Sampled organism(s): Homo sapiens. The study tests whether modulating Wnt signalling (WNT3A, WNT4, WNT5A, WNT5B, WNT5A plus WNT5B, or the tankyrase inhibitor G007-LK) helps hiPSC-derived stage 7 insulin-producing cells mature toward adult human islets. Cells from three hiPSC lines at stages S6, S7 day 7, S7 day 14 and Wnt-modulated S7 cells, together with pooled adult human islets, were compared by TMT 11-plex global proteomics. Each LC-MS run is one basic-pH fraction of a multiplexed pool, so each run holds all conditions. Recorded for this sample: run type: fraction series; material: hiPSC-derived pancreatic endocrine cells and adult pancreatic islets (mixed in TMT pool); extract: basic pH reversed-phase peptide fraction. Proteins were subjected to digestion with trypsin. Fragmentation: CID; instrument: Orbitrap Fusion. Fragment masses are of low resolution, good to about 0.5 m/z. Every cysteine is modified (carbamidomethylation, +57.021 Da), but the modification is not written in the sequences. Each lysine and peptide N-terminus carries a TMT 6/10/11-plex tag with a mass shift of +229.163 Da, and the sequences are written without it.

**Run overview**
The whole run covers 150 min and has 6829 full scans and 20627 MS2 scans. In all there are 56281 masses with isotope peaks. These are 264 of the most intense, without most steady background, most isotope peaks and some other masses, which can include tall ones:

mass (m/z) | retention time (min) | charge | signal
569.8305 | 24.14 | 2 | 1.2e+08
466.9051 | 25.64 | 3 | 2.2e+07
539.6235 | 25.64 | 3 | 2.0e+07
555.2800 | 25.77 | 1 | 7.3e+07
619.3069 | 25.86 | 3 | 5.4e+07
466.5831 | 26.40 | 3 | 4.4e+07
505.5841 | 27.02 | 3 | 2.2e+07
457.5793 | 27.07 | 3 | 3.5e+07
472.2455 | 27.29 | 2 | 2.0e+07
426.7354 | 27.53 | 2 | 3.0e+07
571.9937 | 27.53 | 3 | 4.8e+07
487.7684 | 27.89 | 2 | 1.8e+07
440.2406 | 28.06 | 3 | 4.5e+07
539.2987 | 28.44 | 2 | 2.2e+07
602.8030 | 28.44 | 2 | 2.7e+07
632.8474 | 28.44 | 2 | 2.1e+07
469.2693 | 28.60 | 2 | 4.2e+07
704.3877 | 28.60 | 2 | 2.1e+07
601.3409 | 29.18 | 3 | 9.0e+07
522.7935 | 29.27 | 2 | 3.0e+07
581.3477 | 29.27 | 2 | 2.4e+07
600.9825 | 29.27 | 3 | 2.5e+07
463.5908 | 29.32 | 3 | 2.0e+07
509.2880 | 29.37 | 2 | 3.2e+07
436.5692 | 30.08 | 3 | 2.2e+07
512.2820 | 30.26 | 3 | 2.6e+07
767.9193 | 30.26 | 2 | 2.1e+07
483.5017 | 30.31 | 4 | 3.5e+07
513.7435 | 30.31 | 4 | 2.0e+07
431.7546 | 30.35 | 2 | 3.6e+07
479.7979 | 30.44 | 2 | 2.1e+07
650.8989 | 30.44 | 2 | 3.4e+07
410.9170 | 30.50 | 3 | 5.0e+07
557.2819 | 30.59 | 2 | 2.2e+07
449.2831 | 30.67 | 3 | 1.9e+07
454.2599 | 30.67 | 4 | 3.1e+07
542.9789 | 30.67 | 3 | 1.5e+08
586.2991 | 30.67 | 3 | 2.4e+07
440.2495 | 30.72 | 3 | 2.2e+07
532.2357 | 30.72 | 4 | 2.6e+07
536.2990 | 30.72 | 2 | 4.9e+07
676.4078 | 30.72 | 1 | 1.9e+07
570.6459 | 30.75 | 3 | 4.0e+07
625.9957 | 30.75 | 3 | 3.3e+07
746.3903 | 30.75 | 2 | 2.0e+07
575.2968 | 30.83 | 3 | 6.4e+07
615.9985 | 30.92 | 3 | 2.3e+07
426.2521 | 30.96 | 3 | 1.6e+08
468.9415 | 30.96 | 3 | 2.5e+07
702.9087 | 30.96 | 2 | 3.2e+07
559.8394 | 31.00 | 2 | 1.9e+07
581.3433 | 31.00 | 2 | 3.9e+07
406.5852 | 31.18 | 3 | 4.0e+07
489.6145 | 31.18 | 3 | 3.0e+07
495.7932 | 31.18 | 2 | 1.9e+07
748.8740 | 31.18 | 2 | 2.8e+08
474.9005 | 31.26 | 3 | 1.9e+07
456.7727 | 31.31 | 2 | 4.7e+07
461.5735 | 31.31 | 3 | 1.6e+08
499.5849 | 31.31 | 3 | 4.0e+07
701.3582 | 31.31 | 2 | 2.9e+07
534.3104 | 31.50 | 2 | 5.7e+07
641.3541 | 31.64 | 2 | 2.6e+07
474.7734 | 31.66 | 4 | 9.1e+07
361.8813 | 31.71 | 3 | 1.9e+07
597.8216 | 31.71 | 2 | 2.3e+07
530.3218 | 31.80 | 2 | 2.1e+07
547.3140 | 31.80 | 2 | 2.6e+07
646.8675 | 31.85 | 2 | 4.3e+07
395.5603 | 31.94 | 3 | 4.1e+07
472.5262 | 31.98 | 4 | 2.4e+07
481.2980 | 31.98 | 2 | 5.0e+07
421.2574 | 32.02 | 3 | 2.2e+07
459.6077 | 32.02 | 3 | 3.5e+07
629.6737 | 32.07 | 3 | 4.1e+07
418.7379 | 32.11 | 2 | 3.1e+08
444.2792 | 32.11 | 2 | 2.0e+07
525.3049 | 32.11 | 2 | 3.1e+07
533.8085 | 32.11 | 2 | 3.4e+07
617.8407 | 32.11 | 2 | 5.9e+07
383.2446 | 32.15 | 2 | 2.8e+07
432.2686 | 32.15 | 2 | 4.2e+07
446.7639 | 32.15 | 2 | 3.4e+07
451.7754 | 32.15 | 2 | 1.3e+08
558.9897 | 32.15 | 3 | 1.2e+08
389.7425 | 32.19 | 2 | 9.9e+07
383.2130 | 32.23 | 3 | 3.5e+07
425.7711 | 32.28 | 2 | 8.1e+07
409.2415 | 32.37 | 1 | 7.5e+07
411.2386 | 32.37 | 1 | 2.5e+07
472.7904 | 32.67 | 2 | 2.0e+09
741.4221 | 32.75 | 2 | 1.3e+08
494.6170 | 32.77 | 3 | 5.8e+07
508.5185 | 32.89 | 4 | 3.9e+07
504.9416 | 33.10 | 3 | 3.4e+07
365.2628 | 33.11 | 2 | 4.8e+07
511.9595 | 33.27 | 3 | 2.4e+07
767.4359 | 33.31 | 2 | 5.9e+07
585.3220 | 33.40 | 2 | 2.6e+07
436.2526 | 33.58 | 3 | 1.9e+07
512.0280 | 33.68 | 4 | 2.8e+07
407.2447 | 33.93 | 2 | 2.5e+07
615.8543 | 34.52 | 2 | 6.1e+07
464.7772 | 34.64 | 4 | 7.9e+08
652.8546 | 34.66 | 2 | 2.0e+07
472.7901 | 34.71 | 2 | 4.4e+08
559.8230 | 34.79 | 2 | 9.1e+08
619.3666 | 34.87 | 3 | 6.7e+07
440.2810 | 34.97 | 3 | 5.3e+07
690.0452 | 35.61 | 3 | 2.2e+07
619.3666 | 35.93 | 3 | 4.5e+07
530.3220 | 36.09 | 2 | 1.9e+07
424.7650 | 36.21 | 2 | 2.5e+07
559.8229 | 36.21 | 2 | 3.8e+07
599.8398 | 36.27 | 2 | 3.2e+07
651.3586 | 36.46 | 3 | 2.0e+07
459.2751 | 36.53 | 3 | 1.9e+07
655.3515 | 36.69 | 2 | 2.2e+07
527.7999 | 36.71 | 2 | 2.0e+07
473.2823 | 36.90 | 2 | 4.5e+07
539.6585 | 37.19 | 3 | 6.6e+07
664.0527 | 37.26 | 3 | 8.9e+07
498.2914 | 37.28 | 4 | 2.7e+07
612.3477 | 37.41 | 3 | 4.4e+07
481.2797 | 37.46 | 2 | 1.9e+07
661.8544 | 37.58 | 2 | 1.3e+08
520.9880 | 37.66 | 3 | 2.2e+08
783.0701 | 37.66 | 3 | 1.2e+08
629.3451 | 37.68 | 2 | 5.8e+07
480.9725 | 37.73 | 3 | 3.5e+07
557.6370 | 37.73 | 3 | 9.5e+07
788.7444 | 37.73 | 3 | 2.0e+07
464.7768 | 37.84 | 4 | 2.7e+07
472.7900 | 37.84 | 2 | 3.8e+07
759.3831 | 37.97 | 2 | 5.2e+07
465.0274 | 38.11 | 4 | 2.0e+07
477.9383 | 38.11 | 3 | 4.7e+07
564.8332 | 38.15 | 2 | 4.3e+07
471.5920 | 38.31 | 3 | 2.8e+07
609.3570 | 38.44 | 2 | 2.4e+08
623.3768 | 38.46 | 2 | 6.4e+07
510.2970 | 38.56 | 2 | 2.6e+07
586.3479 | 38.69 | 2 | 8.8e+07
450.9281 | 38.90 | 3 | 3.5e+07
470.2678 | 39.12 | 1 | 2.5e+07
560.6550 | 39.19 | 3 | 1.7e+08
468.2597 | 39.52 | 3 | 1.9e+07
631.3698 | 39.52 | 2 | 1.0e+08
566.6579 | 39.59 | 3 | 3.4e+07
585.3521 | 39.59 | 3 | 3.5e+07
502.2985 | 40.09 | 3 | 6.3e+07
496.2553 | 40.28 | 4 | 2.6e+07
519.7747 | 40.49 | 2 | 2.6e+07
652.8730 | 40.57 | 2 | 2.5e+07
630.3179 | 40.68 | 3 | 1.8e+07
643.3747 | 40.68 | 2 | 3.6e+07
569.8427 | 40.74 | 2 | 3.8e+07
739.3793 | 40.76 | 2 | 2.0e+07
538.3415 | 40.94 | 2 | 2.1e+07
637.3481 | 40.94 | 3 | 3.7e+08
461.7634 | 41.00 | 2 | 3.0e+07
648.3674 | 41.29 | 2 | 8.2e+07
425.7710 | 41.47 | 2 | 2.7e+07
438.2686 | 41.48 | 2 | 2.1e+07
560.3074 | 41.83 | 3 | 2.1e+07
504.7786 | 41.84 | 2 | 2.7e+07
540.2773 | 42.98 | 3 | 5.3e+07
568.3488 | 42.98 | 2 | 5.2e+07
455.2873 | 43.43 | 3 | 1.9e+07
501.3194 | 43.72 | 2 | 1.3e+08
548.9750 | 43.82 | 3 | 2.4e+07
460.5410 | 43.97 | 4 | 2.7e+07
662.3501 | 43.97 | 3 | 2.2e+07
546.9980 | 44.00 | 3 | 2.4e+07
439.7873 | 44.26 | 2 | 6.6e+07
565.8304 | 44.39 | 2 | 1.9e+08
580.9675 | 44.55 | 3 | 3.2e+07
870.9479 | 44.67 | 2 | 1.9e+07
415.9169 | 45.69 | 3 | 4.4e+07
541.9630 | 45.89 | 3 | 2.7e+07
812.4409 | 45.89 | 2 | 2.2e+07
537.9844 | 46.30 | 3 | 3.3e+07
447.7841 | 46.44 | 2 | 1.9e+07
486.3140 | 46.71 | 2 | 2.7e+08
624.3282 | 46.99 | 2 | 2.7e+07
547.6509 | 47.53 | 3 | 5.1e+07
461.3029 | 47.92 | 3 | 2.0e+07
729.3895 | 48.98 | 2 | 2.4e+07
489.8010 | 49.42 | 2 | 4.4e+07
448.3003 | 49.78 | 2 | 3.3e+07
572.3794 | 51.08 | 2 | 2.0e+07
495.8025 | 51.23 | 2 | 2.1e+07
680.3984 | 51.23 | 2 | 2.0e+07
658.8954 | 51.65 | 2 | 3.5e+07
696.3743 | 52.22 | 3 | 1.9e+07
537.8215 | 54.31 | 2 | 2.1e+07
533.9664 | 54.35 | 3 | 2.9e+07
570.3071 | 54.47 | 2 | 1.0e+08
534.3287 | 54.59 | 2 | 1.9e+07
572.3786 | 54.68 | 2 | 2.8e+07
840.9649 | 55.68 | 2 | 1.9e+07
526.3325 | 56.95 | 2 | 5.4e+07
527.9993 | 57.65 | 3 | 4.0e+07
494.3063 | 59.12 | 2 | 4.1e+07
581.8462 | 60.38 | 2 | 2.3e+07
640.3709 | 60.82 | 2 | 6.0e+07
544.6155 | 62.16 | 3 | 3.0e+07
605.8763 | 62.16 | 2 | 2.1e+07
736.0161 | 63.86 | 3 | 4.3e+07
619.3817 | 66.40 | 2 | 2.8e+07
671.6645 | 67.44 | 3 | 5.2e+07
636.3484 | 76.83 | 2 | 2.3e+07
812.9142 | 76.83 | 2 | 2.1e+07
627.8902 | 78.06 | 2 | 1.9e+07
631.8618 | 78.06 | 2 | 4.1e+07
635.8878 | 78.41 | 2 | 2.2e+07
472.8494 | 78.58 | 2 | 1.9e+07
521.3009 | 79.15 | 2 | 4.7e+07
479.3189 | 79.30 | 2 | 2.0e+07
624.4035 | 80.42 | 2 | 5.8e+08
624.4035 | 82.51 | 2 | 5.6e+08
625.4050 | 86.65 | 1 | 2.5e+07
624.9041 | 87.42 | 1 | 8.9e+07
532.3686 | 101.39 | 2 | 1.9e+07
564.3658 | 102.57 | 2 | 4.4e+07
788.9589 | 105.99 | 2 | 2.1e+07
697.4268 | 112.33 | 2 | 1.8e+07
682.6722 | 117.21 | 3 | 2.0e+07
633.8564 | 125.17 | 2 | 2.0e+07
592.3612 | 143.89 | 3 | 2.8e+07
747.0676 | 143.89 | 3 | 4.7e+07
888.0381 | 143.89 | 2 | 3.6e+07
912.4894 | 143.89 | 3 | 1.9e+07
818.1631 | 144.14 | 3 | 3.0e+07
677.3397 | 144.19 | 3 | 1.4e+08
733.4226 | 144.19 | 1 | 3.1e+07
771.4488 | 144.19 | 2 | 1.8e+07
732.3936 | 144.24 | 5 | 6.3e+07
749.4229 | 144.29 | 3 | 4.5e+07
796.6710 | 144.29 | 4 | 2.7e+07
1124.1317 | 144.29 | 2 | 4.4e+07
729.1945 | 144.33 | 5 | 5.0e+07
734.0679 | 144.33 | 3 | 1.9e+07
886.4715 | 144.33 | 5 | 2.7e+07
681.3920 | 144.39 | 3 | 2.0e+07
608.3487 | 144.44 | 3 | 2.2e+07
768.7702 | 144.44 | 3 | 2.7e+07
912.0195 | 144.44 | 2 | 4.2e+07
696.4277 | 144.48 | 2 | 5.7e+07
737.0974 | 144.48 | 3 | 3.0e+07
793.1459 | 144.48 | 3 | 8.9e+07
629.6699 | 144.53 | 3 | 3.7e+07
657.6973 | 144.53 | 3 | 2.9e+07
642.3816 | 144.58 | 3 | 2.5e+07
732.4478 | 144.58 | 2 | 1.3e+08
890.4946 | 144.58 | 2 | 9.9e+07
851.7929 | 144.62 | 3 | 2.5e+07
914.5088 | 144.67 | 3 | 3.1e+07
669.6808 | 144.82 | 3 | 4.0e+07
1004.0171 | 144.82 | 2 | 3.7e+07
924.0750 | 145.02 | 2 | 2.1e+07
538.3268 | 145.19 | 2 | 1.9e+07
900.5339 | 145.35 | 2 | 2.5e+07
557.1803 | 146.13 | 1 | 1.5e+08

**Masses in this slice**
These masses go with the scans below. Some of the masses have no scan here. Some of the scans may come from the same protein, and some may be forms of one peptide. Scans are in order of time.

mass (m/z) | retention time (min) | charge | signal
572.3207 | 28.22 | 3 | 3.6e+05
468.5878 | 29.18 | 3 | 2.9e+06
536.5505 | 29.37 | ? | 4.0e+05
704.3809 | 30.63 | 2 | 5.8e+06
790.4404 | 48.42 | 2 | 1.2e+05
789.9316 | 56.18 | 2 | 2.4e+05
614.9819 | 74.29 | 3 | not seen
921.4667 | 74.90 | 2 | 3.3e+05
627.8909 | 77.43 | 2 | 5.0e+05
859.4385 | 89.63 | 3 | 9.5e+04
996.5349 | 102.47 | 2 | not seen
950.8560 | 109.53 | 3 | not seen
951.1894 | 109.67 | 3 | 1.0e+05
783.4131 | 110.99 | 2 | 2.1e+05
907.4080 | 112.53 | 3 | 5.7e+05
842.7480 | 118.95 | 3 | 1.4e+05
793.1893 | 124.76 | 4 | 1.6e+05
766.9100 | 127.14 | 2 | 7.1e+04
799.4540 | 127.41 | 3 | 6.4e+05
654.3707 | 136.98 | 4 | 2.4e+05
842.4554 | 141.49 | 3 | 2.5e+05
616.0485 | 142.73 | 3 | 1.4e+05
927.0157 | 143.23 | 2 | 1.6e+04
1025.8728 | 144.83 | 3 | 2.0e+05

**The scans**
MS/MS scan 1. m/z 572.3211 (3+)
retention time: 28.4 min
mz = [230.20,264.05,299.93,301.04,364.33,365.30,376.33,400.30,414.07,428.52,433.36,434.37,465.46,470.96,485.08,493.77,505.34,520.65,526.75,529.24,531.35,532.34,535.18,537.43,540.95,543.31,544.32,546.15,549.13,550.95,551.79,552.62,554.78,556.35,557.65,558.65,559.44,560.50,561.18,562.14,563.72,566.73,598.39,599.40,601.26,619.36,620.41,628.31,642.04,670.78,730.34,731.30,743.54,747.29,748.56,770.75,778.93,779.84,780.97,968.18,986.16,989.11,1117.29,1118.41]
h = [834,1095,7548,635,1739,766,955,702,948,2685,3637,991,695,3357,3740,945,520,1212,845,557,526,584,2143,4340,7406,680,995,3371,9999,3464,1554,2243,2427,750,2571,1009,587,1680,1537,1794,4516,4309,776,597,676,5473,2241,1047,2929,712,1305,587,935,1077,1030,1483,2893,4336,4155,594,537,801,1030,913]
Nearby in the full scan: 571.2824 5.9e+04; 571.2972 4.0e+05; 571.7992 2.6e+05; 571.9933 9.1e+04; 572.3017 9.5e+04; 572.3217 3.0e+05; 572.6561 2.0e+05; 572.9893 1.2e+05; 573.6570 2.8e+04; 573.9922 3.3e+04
Match: RPDQ[Deamidated]QLQGEGK
Estimated probability: 75%
Lower-ranked matches: RPDQQ[Deamidated]LQGEGK - 15%
Marked peaks under the best match:
  376.33 y1
  433.36 y2
  562.14 y3
  619.36 y4
  747.29 y5
  598.39 b3
  299.93 b3++
  364.33 b4++
  428.52 b5++
  485.08 b6++
  549.13 b7++
  642.04 b9++
  544.32 y3-H2O
  601.26 y4-H2O
  730.34 y5-NH3
  566.73 p-H2O+++
  434.37 y2 M+1
  620.41 y4 M+1
  731.30 y5-NH3 M+1

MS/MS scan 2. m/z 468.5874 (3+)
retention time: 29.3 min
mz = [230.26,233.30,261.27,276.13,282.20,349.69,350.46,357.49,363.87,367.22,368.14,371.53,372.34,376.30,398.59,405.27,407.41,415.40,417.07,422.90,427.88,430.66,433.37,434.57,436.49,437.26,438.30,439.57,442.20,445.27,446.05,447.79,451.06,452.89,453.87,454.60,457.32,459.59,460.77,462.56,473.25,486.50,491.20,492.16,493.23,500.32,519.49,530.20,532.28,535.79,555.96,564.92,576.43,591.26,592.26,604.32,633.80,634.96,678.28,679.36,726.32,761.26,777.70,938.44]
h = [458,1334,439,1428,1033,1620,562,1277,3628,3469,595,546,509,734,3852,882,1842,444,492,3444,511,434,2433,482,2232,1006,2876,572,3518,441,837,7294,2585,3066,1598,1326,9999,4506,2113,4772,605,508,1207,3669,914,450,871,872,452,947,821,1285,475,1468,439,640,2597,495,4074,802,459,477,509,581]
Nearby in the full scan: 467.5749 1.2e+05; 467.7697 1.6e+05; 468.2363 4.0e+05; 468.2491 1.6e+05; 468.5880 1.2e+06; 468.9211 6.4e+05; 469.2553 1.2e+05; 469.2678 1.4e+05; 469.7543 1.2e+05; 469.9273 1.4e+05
Match: HVPYSVSETR
Estimated probability: 99%
Marked peaks:
  276.13 y2
  405.27 y3
  492.16 y4
  591.26 y5
  678.28 y6
  938.44 y8
  519.49 y9++
  367.22 b1
  282.20 b3++
  726.32 b4
  363.87 b4++
  407.41 b5++
  500.32 b7++
  564.92 b8++
  447.79 b6-H2O++
  491.20 b7-H2O++
  555.96 b8-H2O++
  438.30 a2
  462.56 p-H2O+++
  368.14 b1 M+1
  493.23 y4 M+1
  592.26 y5 M+1
  679.36 y6 M+1

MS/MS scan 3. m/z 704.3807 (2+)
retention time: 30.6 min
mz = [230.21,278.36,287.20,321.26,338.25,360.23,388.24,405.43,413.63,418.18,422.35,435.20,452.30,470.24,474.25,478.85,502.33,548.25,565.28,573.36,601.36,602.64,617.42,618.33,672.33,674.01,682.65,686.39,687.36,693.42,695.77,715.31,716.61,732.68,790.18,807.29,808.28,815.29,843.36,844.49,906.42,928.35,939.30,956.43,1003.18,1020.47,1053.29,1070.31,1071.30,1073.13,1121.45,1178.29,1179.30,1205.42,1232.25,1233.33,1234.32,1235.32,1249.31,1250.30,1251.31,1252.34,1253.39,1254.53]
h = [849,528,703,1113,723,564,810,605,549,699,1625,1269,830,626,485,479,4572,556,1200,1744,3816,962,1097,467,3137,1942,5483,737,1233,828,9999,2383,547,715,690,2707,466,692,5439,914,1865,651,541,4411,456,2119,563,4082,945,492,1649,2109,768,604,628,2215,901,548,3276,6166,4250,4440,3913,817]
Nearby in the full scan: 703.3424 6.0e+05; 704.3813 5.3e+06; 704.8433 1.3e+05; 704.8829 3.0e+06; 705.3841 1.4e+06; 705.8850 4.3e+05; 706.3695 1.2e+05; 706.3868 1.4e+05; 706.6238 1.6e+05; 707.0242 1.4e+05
Match: GTNVNQLNYR
Estimated probability: 99%
Marked peaks:
  452.30 y3
  565.28 y4
  693.42 y5
  807.29 y6
  906.42 y7
  1020.47 y8
  1121.45 y9
  287.20 b1
  388.24 b2
  502.33 b3
  601.36 b4
  715.31 b5
  843.36 b6
  956.43 b7
  435.20 y3-NH3
  548.25 y4-NH3
  360.23 a2
  474.25 a3
  573.36 a4
  687.36 a5
  815.29 a6
  695.77 p-H2O++
  808.28 y6 M+1
  844.49 b6 M+1

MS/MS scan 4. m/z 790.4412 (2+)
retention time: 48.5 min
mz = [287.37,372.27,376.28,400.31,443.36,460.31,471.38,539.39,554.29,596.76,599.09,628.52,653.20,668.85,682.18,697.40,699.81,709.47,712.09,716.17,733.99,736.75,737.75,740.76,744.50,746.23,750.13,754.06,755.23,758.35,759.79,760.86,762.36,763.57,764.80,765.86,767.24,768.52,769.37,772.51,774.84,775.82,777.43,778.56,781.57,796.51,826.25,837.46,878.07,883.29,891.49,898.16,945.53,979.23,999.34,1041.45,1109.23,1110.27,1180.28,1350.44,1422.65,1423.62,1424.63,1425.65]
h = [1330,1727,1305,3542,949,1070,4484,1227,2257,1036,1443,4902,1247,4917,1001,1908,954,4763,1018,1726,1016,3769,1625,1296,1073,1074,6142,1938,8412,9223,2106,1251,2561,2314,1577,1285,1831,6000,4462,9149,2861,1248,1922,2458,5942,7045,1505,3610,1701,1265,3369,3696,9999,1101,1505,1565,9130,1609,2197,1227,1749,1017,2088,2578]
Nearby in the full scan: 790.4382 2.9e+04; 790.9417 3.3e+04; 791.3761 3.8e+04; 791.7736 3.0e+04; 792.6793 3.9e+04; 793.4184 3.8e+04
Match: GLAPEETNYK
Estimated probability: 99%
Marked peaks:
  376.28 y1
  539.39 y2
  653.20 y3
  883.29 y5
  287.37 b1
  400.31 b2
  471.38 b3
  697.40 b5
  1041.45 b8
  372.27 a2
  443.36 a3
  781.57 p-H2O++

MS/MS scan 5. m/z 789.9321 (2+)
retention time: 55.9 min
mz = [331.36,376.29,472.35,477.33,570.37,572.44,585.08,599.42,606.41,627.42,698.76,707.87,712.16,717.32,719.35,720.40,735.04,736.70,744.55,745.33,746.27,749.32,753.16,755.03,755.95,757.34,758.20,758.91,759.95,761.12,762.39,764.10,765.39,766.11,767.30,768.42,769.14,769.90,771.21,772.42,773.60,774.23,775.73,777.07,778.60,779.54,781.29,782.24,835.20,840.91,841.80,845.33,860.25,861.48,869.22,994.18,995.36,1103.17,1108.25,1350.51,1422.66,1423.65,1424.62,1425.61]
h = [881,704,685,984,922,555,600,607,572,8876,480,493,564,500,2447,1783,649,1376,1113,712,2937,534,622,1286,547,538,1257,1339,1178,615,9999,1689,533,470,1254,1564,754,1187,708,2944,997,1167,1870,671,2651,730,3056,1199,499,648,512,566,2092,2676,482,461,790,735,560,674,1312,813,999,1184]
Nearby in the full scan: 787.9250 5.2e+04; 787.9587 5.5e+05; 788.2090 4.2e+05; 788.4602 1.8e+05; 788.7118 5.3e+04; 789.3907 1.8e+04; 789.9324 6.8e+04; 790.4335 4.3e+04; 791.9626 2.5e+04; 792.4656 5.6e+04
Match: NQLCDLETK
Estimated probability: 90%
Marked peaks:
  376.29 y1
  477.33 y2
  606.41 y3
  719.35 y4
  472.35 b2
  860.25 b5
  717.32 a4
  781.29 p-H2O++

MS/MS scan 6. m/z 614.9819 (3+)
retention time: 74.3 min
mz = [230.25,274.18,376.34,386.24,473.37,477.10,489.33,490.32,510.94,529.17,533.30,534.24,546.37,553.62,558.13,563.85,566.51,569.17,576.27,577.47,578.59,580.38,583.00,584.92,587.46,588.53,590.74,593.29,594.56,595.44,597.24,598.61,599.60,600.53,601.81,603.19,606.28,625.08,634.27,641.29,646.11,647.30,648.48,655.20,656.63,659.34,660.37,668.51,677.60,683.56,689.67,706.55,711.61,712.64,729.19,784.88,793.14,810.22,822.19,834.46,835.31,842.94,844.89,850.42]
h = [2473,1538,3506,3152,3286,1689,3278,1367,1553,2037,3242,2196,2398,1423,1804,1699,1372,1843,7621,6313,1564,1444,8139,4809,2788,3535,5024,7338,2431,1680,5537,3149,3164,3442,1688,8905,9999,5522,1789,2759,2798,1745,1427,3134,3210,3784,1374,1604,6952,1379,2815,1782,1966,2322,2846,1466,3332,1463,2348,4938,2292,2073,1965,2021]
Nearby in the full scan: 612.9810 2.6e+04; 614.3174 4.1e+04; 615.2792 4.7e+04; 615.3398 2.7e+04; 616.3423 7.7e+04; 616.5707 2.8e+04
Match: CGVLYEDSLSSQVR with an M+1 precursor
Estimated probability: 85%
Marked peaks:
  274.18 y2
  489.33 y4
  576.27 y5
  510.94 y9++
  546.37 b3
  659.34 b4
  677.60 b10++
  784.88 b12++
  834.46 b13++
  641.29 b4-H2O
  490.32 y4 M+1
  660.37 b4 M+1

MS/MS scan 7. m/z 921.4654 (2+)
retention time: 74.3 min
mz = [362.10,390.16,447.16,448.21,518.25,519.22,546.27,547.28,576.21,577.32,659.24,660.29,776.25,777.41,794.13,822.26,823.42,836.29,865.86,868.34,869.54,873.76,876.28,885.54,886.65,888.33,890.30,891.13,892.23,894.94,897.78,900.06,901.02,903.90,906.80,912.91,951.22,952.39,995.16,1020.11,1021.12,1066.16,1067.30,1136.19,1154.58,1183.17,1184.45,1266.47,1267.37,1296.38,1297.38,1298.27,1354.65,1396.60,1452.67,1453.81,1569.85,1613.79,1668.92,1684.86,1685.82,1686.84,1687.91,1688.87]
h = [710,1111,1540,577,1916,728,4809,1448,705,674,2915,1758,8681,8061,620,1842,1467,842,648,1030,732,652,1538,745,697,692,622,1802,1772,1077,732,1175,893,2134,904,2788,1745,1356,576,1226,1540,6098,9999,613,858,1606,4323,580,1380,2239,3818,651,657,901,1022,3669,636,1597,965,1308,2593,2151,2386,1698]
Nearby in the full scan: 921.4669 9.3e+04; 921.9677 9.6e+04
Match: CGVLYEDSLSSQVR
Estimated probability: 99%
Marked peaks:
  576.21 y5
  776.25 y7
  891.13 y8
  1020.11 y9
  1183.17 y10
  1296.38 y11
  1452.67 y13
  390.16 b1
  447.16 b2
  546.27 b3
  659.24 b4
  822.26 b5
  951.22 b6
  1066.16 b7
  1266.47 b9
  1136.19 b8-NH3
  362.10 a1
  518.25 a3
  794.13 a5
  448.21 b2 M+1
  547.28 b3 M+1
  952.39 b6 M+1

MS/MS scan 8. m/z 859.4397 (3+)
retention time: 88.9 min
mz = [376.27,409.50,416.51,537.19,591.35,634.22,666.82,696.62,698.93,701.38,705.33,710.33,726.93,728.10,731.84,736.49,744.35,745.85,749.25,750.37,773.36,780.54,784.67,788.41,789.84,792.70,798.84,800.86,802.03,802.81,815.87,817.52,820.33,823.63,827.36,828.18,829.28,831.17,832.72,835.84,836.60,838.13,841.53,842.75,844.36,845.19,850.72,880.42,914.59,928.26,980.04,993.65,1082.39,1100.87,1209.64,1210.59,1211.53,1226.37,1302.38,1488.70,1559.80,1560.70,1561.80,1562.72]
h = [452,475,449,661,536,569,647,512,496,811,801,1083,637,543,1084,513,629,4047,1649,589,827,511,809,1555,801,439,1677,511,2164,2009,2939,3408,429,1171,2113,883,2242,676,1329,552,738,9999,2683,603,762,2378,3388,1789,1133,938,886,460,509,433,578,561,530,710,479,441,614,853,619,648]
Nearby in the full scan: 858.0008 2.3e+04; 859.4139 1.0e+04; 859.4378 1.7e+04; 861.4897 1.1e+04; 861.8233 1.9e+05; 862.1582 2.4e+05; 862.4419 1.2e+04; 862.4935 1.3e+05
Match: FQEDREFSAGTVYPETNK
Estimated probability: 90%
Marked peaks:
  376.27 y1
  817.52 y5
  836.60 y13++
  914.59 y14++
  634.22 b3
  798.84 b12++
  880.42 b13++
  993.65 b15++
  827.36 y13-H2O++
  789.84 b12-H2O++
  749.25 b4 or b11++

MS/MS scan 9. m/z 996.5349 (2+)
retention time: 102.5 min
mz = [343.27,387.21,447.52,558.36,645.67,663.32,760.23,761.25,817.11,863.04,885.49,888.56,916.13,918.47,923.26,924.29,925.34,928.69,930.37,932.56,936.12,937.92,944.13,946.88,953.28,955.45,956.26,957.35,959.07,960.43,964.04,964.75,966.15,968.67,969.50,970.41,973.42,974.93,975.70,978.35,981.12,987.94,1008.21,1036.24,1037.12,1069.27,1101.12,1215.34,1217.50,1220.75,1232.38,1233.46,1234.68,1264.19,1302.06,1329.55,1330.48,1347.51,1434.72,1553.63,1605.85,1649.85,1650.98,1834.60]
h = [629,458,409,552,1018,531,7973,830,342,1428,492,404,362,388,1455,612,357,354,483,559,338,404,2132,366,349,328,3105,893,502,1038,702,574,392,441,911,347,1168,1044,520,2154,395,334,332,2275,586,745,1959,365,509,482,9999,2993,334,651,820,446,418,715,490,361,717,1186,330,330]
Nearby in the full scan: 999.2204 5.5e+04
Match: ISQSN[Deamidated]YIPTQQDVLR
Estimated probability: 99%
Marked peaks:
  387.21 y3
  956.26 y8
  1069.27 y9
  1232.38 y10
  1347.51 y11
  1434.72 y12
  1649.85 y14
  343.27 b1
  558.36 b3
  760.23 b5
  923.26 b6
  1036.24 b7
  1215.34 y10-NH3
  1329.55 y11-H2O
  1217.50 b9-NH3
  761.25 b5 M+1
  924.29 b6 M+1
  957.35 y8 M+1
  1037.12 b7 M+1
  1233.46 y10 M+1
  1650.98 y14 M+1

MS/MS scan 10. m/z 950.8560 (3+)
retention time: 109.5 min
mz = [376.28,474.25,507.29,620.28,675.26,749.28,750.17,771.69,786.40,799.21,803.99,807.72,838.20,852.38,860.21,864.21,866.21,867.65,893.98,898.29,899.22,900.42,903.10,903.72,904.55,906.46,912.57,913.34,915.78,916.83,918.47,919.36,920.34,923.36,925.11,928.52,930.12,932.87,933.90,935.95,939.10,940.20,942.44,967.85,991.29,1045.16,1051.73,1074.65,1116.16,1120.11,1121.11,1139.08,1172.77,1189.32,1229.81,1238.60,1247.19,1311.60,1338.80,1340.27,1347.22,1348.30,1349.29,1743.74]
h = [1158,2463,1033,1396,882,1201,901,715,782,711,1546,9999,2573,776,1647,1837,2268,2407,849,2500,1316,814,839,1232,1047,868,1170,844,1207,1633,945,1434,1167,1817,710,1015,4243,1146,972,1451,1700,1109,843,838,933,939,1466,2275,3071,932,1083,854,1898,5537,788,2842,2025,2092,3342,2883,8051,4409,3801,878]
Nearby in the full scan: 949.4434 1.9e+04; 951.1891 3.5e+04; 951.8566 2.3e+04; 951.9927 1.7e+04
Match: EDTQTLQSLQKENQELMK
Estimated probability: 99%
Marked peaks:
  376.28 y1
  507.29 y2
  620.28 y3
  749.28 y4
  860.21 y10++
  903.72 y11++
  967.85 y12++
  1074.65 y14++
  1139.08 y15++
  1189.32 y16++
  474.25 b2
  866.21 b11++
  930.12 b12++
  1051.73 b14++
  1116.16 b15++
  1172.77 b16++
  786.40 b5-H2O

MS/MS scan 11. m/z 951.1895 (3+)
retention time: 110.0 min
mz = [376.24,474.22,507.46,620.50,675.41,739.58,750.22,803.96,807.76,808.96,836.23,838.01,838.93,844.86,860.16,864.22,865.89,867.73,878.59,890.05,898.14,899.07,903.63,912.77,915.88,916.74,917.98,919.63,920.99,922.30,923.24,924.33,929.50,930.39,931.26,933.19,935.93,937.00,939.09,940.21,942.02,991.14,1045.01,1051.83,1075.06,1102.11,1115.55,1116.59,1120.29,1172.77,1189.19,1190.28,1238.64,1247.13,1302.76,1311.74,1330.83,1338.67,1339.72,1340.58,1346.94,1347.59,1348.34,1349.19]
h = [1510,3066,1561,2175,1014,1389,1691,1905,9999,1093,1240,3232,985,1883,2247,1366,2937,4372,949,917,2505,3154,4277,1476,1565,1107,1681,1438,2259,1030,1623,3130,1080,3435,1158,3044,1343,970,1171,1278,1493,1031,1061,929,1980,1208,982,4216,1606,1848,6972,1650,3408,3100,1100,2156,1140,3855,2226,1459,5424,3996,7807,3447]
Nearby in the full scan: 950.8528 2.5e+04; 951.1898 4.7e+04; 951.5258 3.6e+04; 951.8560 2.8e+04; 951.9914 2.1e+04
Match: EDTQTLQSLQKENQELMK with an M+1 precursor
Estimated probability: 98%
Marked peaks:
  376.24 y1
  507.46 y2
  620.50 y3
  739.58 y8++
  860.16 y10++
  903.63 y11++
  1075.06 y14++
  1189.19 y16++
  1247.13 y17++
  474.22 b2
  865.89 b11++
  930.39 b12++
  1051.83 b14++
  1172.77 b16++
  1238.64 b17++
  1115.55 b8-NH3

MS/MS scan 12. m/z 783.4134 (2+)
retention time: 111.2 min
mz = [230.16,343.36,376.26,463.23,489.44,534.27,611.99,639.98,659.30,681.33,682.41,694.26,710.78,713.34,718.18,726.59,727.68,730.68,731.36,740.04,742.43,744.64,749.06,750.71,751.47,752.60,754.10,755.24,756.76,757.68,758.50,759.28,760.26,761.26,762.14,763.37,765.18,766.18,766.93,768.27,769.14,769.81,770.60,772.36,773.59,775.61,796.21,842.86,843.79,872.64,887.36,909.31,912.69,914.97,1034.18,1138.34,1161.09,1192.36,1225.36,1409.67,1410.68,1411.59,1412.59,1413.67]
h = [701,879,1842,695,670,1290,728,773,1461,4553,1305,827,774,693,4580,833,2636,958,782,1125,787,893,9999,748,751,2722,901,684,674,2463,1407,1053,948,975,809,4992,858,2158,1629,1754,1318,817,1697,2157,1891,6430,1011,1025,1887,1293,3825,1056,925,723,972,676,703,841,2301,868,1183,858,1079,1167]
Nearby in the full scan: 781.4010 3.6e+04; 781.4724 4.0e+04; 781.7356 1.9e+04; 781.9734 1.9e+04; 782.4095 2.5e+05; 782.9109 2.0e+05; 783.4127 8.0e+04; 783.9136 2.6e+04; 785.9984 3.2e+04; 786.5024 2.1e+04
Match: unassigned

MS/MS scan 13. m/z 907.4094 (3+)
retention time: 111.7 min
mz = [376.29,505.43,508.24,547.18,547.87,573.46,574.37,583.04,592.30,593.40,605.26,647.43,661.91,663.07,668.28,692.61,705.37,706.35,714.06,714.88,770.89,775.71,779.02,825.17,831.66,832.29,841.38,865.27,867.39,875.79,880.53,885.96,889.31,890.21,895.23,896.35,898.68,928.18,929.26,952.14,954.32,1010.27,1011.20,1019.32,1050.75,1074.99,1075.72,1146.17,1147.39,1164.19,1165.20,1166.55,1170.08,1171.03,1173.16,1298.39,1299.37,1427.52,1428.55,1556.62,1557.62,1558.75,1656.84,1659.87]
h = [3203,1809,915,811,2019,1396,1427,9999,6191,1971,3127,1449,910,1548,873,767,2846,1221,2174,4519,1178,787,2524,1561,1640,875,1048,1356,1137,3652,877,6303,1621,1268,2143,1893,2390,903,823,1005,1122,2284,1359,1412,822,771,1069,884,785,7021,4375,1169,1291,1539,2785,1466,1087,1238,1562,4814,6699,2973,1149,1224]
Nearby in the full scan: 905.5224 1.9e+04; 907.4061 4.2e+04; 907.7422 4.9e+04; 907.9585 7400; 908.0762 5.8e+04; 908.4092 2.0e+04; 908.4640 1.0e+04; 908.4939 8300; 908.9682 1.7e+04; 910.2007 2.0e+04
Match: FMCNLDCQEEPDSCISEK
Estimated probability: 99%
Marked peaks:
  376.29 y1
  505.43 y2
  592.30 y3
  705.37 y4
  865.27 y5
  583.04 y8++
  647.43 y9++
  775.71 y11++
  508.24 b2
  668.28 b3
  895.23 b5
  1010.27 b6
  1298.39 b8
  1427.52 b9
  1556.62 b10
  779.02 b10++
  1173.16 b17++
  574.37 y3-H2O
  875.79 b12-H2O++
  867.39 a5
  1164.19 b17-H2O++ or y8
  593.40 y3 M+1
  706.35 y4 M+1
  1011.20 b6 M+1
  1299.37 b8 M+1

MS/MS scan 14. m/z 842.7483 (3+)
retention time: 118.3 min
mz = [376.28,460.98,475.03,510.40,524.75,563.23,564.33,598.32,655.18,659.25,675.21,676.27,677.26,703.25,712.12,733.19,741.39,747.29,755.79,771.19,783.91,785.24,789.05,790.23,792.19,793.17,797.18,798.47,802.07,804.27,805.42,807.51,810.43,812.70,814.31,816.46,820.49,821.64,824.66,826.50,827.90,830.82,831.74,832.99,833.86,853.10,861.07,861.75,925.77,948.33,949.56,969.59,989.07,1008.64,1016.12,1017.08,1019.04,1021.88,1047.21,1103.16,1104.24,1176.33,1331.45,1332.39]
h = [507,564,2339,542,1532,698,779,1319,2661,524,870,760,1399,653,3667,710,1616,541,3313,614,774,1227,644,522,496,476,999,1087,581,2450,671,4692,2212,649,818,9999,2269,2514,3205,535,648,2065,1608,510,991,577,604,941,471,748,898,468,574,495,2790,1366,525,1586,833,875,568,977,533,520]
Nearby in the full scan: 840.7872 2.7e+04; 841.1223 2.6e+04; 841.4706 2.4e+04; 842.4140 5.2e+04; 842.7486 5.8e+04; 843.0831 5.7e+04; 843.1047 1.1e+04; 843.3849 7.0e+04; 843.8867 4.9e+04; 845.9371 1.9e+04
Match: RSSFLQVFNNSPDESSYYR with an M+1 precursor
Estimated probability: 98%
Marked peaks:
  675.21 y5
  804.27 y6
  1016.12 y8
  1103.16 y9
  1331.45 y11
  820.49 b5
  948.33 b6
  475.03 b6++
  524.75 b7++
  598.32 b8++
  655.18 b9++
  712.12 b10++
  755.79 b11++
  861.75 b13++
  969.59 b15++
  1176.33 b18++
  805.42 y6 M+1
  1017.08 y8 M+1
  1104.24 y9 M+1
  1332.39 y11 M+1

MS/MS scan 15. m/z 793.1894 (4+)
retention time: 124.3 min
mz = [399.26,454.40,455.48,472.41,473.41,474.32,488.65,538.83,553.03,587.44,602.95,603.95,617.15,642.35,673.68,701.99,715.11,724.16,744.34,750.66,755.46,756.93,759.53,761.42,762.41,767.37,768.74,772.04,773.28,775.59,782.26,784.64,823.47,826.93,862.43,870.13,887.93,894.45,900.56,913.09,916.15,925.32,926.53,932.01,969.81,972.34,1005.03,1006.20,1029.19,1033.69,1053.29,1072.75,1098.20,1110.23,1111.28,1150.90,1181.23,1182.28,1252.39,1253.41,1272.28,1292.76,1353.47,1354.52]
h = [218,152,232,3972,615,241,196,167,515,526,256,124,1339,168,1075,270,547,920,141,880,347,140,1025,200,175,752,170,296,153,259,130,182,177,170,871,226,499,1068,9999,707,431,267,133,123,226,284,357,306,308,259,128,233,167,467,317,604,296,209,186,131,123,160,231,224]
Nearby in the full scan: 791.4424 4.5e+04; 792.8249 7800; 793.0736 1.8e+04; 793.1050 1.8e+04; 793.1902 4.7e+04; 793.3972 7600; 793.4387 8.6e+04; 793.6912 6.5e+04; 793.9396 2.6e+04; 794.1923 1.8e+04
Match: KPQYEQLTAAGQGILSRPGEDPSLR
Estimated probability: 99%
Marked peaks:
  472.41 y4
  913.09 y18++
  969.81 y19++
  1033.69 y20++
  553.03 b5++
  617.15 b6++
  673.68 b7++
  724.16 b8++
  759.53 b9++
  916.15 b13++
  1029.19 b15++
  1072.75 b16++
  1150.90 b17++
  900.56 b21+++
  755.46 y7-H2O
  750.66 b9-H2O++
  894.45 b21-H2O+++
  473.41 y4 M+1

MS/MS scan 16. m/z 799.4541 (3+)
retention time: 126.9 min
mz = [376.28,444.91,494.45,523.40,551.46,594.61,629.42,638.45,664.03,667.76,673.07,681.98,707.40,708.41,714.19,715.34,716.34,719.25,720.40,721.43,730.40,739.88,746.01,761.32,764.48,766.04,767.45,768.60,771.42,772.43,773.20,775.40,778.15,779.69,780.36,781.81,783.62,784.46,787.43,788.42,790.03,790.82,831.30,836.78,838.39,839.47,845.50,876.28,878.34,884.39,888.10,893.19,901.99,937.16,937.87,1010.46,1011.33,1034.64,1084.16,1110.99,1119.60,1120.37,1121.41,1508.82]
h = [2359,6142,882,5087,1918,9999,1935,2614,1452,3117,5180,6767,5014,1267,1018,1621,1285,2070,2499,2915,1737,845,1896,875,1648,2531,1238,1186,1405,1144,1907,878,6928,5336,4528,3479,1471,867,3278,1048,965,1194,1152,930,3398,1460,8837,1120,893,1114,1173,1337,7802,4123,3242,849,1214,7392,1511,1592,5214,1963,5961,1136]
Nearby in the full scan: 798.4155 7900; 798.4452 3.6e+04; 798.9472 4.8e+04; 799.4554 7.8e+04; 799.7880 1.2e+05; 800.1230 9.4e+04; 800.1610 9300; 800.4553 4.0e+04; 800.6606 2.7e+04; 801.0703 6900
Match: EGKDVNSSSPVMLAFK
Estimated probability: 99%
Marked peaks:
  376.28 y1
  523.40 y2
  594.61 y3
  707.40 y4
  838.39 y5
  1034.64 y7
  1508.82 y12
  444.91 b4++
  494.45 b5++
  551.46 b6++
  638.45 b8++
  681.98 b9++
  730.40 b10++
  779.69 b11++
  845.50 b12++
  901.99 b13++
  1011.33 b15++
  746.01 y12-H2O++
  629.42 b8-H2O++
  673.07 b9-H2O++
  721.43 b10-H2O++
  893.19 b13-H2O++
  937.87 b14++ or y6
  708.41 y4 M+1
  839.47 y5 M+1

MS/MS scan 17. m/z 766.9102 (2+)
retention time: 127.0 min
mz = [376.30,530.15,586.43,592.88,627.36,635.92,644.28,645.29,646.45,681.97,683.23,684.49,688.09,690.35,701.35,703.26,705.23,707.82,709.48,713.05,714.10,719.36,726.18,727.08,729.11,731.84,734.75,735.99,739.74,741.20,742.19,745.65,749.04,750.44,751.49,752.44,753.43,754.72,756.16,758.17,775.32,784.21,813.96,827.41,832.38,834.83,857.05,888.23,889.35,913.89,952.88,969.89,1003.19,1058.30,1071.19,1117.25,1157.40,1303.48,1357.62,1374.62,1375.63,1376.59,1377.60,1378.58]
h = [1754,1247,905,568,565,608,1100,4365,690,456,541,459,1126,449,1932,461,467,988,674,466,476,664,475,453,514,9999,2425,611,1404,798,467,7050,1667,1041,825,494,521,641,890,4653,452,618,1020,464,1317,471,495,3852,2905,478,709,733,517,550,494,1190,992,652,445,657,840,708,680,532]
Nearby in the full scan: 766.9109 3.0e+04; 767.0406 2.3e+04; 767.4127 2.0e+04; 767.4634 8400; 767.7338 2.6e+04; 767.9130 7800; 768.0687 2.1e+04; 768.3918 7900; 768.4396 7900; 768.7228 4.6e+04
Match: SVNDIMPMIGAR
Estimated probability: 90%
Marked peaks:
  644.28 y6
  775.32 y7
  888.23 y8
  1003.19 y9
  530.15 b3
  645.29 b4
  741.20 b5-NH3
  1117.25 y10 or b8
  646.45 b4 M+1
  742.19 b5-NH3 M+1

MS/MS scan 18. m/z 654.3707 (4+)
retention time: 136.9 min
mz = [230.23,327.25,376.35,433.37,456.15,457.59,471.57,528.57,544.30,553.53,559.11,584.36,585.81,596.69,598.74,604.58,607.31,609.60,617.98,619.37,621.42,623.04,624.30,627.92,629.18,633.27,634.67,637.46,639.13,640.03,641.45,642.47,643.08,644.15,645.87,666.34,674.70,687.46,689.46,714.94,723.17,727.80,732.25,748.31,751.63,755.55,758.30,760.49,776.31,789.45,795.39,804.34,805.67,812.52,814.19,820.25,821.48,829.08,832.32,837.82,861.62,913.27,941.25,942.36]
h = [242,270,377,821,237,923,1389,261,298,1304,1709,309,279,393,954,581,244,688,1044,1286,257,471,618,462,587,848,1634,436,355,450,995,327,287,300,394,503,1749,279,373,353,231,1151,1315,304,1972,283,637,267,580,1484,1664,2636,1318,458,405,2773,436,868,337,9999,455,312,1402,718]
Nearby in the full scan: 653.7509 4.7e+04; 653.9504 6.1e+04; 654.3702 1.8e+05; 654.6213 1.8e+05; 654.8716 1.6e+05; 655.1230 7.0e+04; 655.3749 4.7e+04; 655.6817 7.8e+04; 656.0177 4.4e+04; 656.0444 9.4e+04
Match: LLQGYHPNDIEKEWGK
Estimated probability: 99%
Marked peaks:
  376.35 y1
  433.37 y2
  619.37 y3
  748.31 y4
  553.53 y5++
  617.98 y6++
  674.70 y7++
  732.25 y8++
  837.82 y10++
  584.36 b3
  641.45 b4
  804.34 b5
  471.57 b6++
  634.67 b9++
  755.55 b11++
  642.47 b4 M+1

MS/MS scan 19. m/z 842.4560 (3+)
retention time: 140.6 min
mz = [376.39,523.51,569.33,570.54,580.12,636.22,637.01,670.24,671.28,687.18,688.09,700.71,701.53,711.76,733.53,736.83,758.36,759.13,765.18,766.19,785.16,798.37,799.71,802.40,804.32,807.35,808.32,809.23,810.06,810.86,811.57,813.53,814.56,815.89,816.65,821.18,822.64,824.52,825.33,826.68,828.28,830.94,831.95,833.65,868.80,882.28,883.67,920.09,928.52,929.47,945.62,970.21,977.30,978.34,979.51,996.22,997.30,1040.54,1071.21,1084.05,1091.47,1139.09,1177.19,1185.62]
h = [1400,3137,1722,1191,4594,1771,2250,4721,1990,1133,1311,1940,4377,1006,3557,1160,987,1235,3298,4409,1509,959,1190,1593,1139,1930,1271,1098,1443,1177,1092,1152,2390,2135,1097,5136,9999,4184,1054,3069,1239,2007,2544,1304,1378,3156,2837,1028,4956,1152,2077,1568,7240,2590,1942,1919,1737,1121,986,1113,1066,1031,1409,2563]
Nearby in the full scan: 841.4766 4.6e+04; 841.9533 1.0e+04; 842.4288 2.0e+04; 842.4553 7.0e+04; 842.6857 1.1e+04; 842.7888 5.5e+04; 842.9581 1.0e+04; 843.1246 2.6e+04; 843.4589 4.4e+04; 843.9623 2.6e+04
Match: DKLTELLEENPDTPEAPR
Estimated probability: 99%
Marked peaks:
  569.33 y5
  670.24 y6
  785.16 y7
  882.28 y8
  996.22 y9
  523.51 b5++
  580.12 b6++
  765.18 b9++
  822.64 b10++
  928.52 b12++
  798.37 b3-NH3
  813.53 b10-H2O++
  671.28 y6 M+1

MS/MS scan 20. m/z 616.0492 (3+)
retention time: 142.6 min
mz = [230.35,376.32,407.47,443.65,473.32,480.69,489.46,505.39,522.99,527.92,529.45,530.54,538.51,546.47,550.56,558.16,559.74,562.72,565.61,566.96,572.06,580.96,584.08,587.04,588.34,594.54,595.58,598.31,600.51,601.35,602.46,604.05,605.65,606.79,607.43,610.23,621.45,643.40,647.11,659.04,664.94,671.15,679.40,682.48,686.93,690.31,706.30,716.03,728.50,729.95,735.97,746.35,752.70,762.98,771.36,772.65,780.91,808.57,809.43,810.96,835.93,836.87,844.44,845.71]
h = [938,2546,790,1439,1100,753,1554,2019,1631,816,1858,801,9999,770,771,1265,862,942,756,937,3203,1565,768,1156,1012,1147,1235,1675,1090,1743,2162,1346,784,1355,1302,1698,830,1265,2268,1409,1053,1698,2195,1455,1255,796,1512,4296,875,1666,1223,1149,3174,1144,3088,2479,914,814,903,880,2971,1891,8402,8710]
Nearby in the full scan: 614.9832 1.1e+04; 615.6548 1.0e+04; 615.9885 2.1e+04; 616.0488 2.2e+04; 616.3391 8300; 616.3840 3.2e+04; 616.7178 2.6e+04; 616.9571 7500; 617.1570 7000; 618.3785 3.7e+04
Match: LLKFDQLNIQR
Estimated probability: 99%
Marked peaks:
  643.40 y5
  771.36 y6
  443.65 y7++
  752.70 y10++
  407.47 b3++
  480.69 b4++
  538.51 b5++
  602.46 b6++
  659.04 b7++
  716.03 b8++
  772.65 b9++
  610.23 p-H2O+++

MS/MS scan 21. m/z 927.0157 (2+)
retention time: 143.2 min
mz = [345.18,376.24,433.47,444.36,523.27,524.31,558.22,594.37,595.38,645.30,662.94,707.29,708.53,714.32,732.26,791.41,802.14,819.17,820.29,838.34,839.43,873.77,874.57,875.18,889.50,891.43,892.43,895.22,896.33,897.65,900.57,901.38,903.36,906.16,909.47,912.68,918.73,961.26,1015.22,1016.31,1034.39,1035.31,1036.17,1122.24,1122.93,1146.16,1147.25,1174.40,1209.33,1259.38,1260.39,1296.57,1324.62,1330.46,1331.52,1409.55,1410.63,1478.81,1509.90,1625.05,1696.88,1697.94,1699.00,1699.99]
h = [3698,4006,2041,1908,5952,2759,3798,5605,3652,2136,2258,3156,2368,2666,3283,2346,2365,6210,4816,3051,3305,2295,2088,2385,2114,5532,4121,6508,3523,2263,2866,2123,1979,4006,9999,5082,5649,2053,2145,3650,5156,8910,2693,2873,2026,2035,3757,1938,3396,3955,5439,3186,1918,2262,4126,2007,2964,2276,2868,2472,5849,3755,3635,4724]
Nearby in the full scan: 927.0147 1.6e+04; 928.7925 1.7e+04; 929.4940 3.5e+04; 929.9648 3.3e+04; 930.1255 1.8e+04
Relative to scan 16, this peptide measures about 543.32 Da lighter. Shared peaks include that scan's y1, y2, y3, y4, y5 and y7.
Match: DVNSSSPVMLAFK
Estimated probability: 99%
Marked peaks:
  376.24 y1
  523.27 y2
  594.37 y3
  707.29 y4
  838.34 y5
  1034.39 y7
  1409.55 y11
  345.18 b1
  444.36 b2
  558.22 b3
  645.30 b4
  732.26 b5
  819.17 b6
  1015.22 b8
  1259.38 b10
  1330.46 b11
  714.32 b5-H2O
  791.41 a6
  524.31 y2 M+1

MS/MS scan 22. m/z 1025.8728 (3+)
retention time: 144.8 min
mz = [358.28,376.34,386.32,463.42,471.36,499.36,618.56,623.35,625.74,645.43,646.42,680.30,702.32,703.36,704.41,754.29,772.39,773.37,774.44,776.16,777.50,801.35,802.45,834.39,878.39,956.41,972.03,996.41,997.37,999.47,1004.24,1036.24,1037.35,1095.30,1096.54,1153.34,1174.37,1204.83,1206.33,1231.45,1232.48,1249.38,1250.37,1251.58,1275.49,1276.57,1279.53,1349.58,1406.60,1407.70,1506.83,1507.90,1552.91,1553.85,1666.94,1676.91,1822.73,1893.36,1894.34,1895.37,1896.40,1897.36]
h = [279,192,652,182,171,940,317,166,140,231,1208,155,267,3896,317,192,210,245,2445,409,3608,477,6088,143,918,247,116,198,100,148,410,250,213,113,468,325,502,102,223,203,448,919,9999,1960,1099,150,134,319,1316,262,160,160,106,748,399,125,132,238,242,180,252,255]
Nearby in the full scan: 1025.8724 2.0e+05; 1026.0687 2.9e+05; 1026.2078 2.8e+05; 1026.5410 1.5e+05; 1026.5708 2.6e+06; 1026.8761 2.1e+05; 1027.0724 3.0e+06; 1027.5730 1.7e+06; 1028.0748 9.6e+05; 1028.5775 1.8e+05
Match: VVHGEDAVPYSWPWQVSLQYEK
Estimated probability: 90%
Marked peaks:
  1666.94 b13
  358.28 y1-H2O
  1096.54 y16-H2O++

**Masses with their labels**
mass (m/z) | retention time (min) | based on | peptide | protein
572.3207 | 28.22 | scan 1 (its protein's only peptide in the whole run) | RPDQ[Deamidated]QLQGEGK (site uncertain) | SERBP1 (rests on one peptide)
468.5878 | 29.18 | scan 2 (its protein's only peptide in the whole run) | HVPYSVSETR | CNPY4 (rests on one peptide)
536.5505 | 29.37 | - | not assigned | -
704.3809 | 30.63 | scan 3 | GTNVNQLNYR | OCRL
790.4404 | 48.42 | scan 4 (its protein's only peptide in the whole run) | GLAPEETNYK | CLDN18 (rests on one peptide)
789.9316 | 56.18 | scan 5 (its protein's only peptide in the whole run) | NQLCDLETK | DNMT1 (rests on one peptide)
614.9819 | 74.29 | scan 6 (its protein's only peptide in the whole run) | CGVLYEDSLSSQVR with an M+1 precursor | ITM2C (rests on one peptide)
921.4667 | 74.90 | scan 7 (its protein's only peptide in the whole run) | CGVLYEDSLSSQVR | ITM2C (rests on one peptide)
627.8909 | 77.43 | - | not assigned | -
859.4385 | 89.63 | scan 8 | FQEDREFSAGTVYPETNK | N4BP1
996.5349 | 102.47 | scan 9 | ISQSN[Deamidated]YIPTQQDVLR | GNAI3
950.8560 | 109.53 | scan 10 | EDTQTLQSLQKENQELMK | NES
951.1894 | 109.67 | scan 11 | EDTQTLQSLQKENQELMK with an M+1 precursor | NES
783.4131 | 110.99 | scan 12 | not assigned | -
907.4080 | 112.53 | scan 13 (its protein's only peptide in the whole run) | FMCNLDCQEEPDSCISEK | GLA (rests on one peptide)
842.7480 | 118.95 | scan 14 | RSSFLQVFNNSPDESSYYR with an M+1 precursor | SEC23A
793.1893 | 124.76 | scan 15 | KPQYEQLTAAGQGILSRPGEDPSLR | DST
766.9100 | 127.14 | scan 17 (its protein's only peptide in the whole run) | SVNDIMPMIGAR | PAN3 (rests on one peptide)
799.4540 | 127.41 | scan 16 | EGKDVNSSSPVMLAFK | TSNAX
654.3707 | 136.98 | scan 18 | LLQGYHPNDIEKEWGK | DST
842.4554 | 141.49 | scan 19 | DKLTELLEENPDTPEAPR | DST
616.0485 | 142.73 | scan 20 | LLKFDQLNIQR | OCRL
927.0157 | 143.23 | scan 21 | DVNSSSPVMLAFK | TSNAX
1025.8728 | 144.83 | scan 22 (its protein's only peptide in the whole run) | VVHGEDAVPYSWPWQVSLQYEK | CELA3A (rests on one peptide)

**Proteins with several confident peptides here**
- Scans 3 and 20: 2 peptides of Inositol polyphosphate 5-phosphatase OCRL (OCRL, Q01968). These scans cover residues 447-457 and 505-514 of its 901 residues.
- Scans 15, 18 and 19: 3 peptides of Dystonin (DST, Q03001). These scans cover residues 349-364, 4577-4594 and 4679-4703 of its 7570 residues.
- Scans 16 and 21: 2 peptides of Translin-associated protein X (TSNAX, Q99598). These scans cover residues 25-40 of its 290 residues.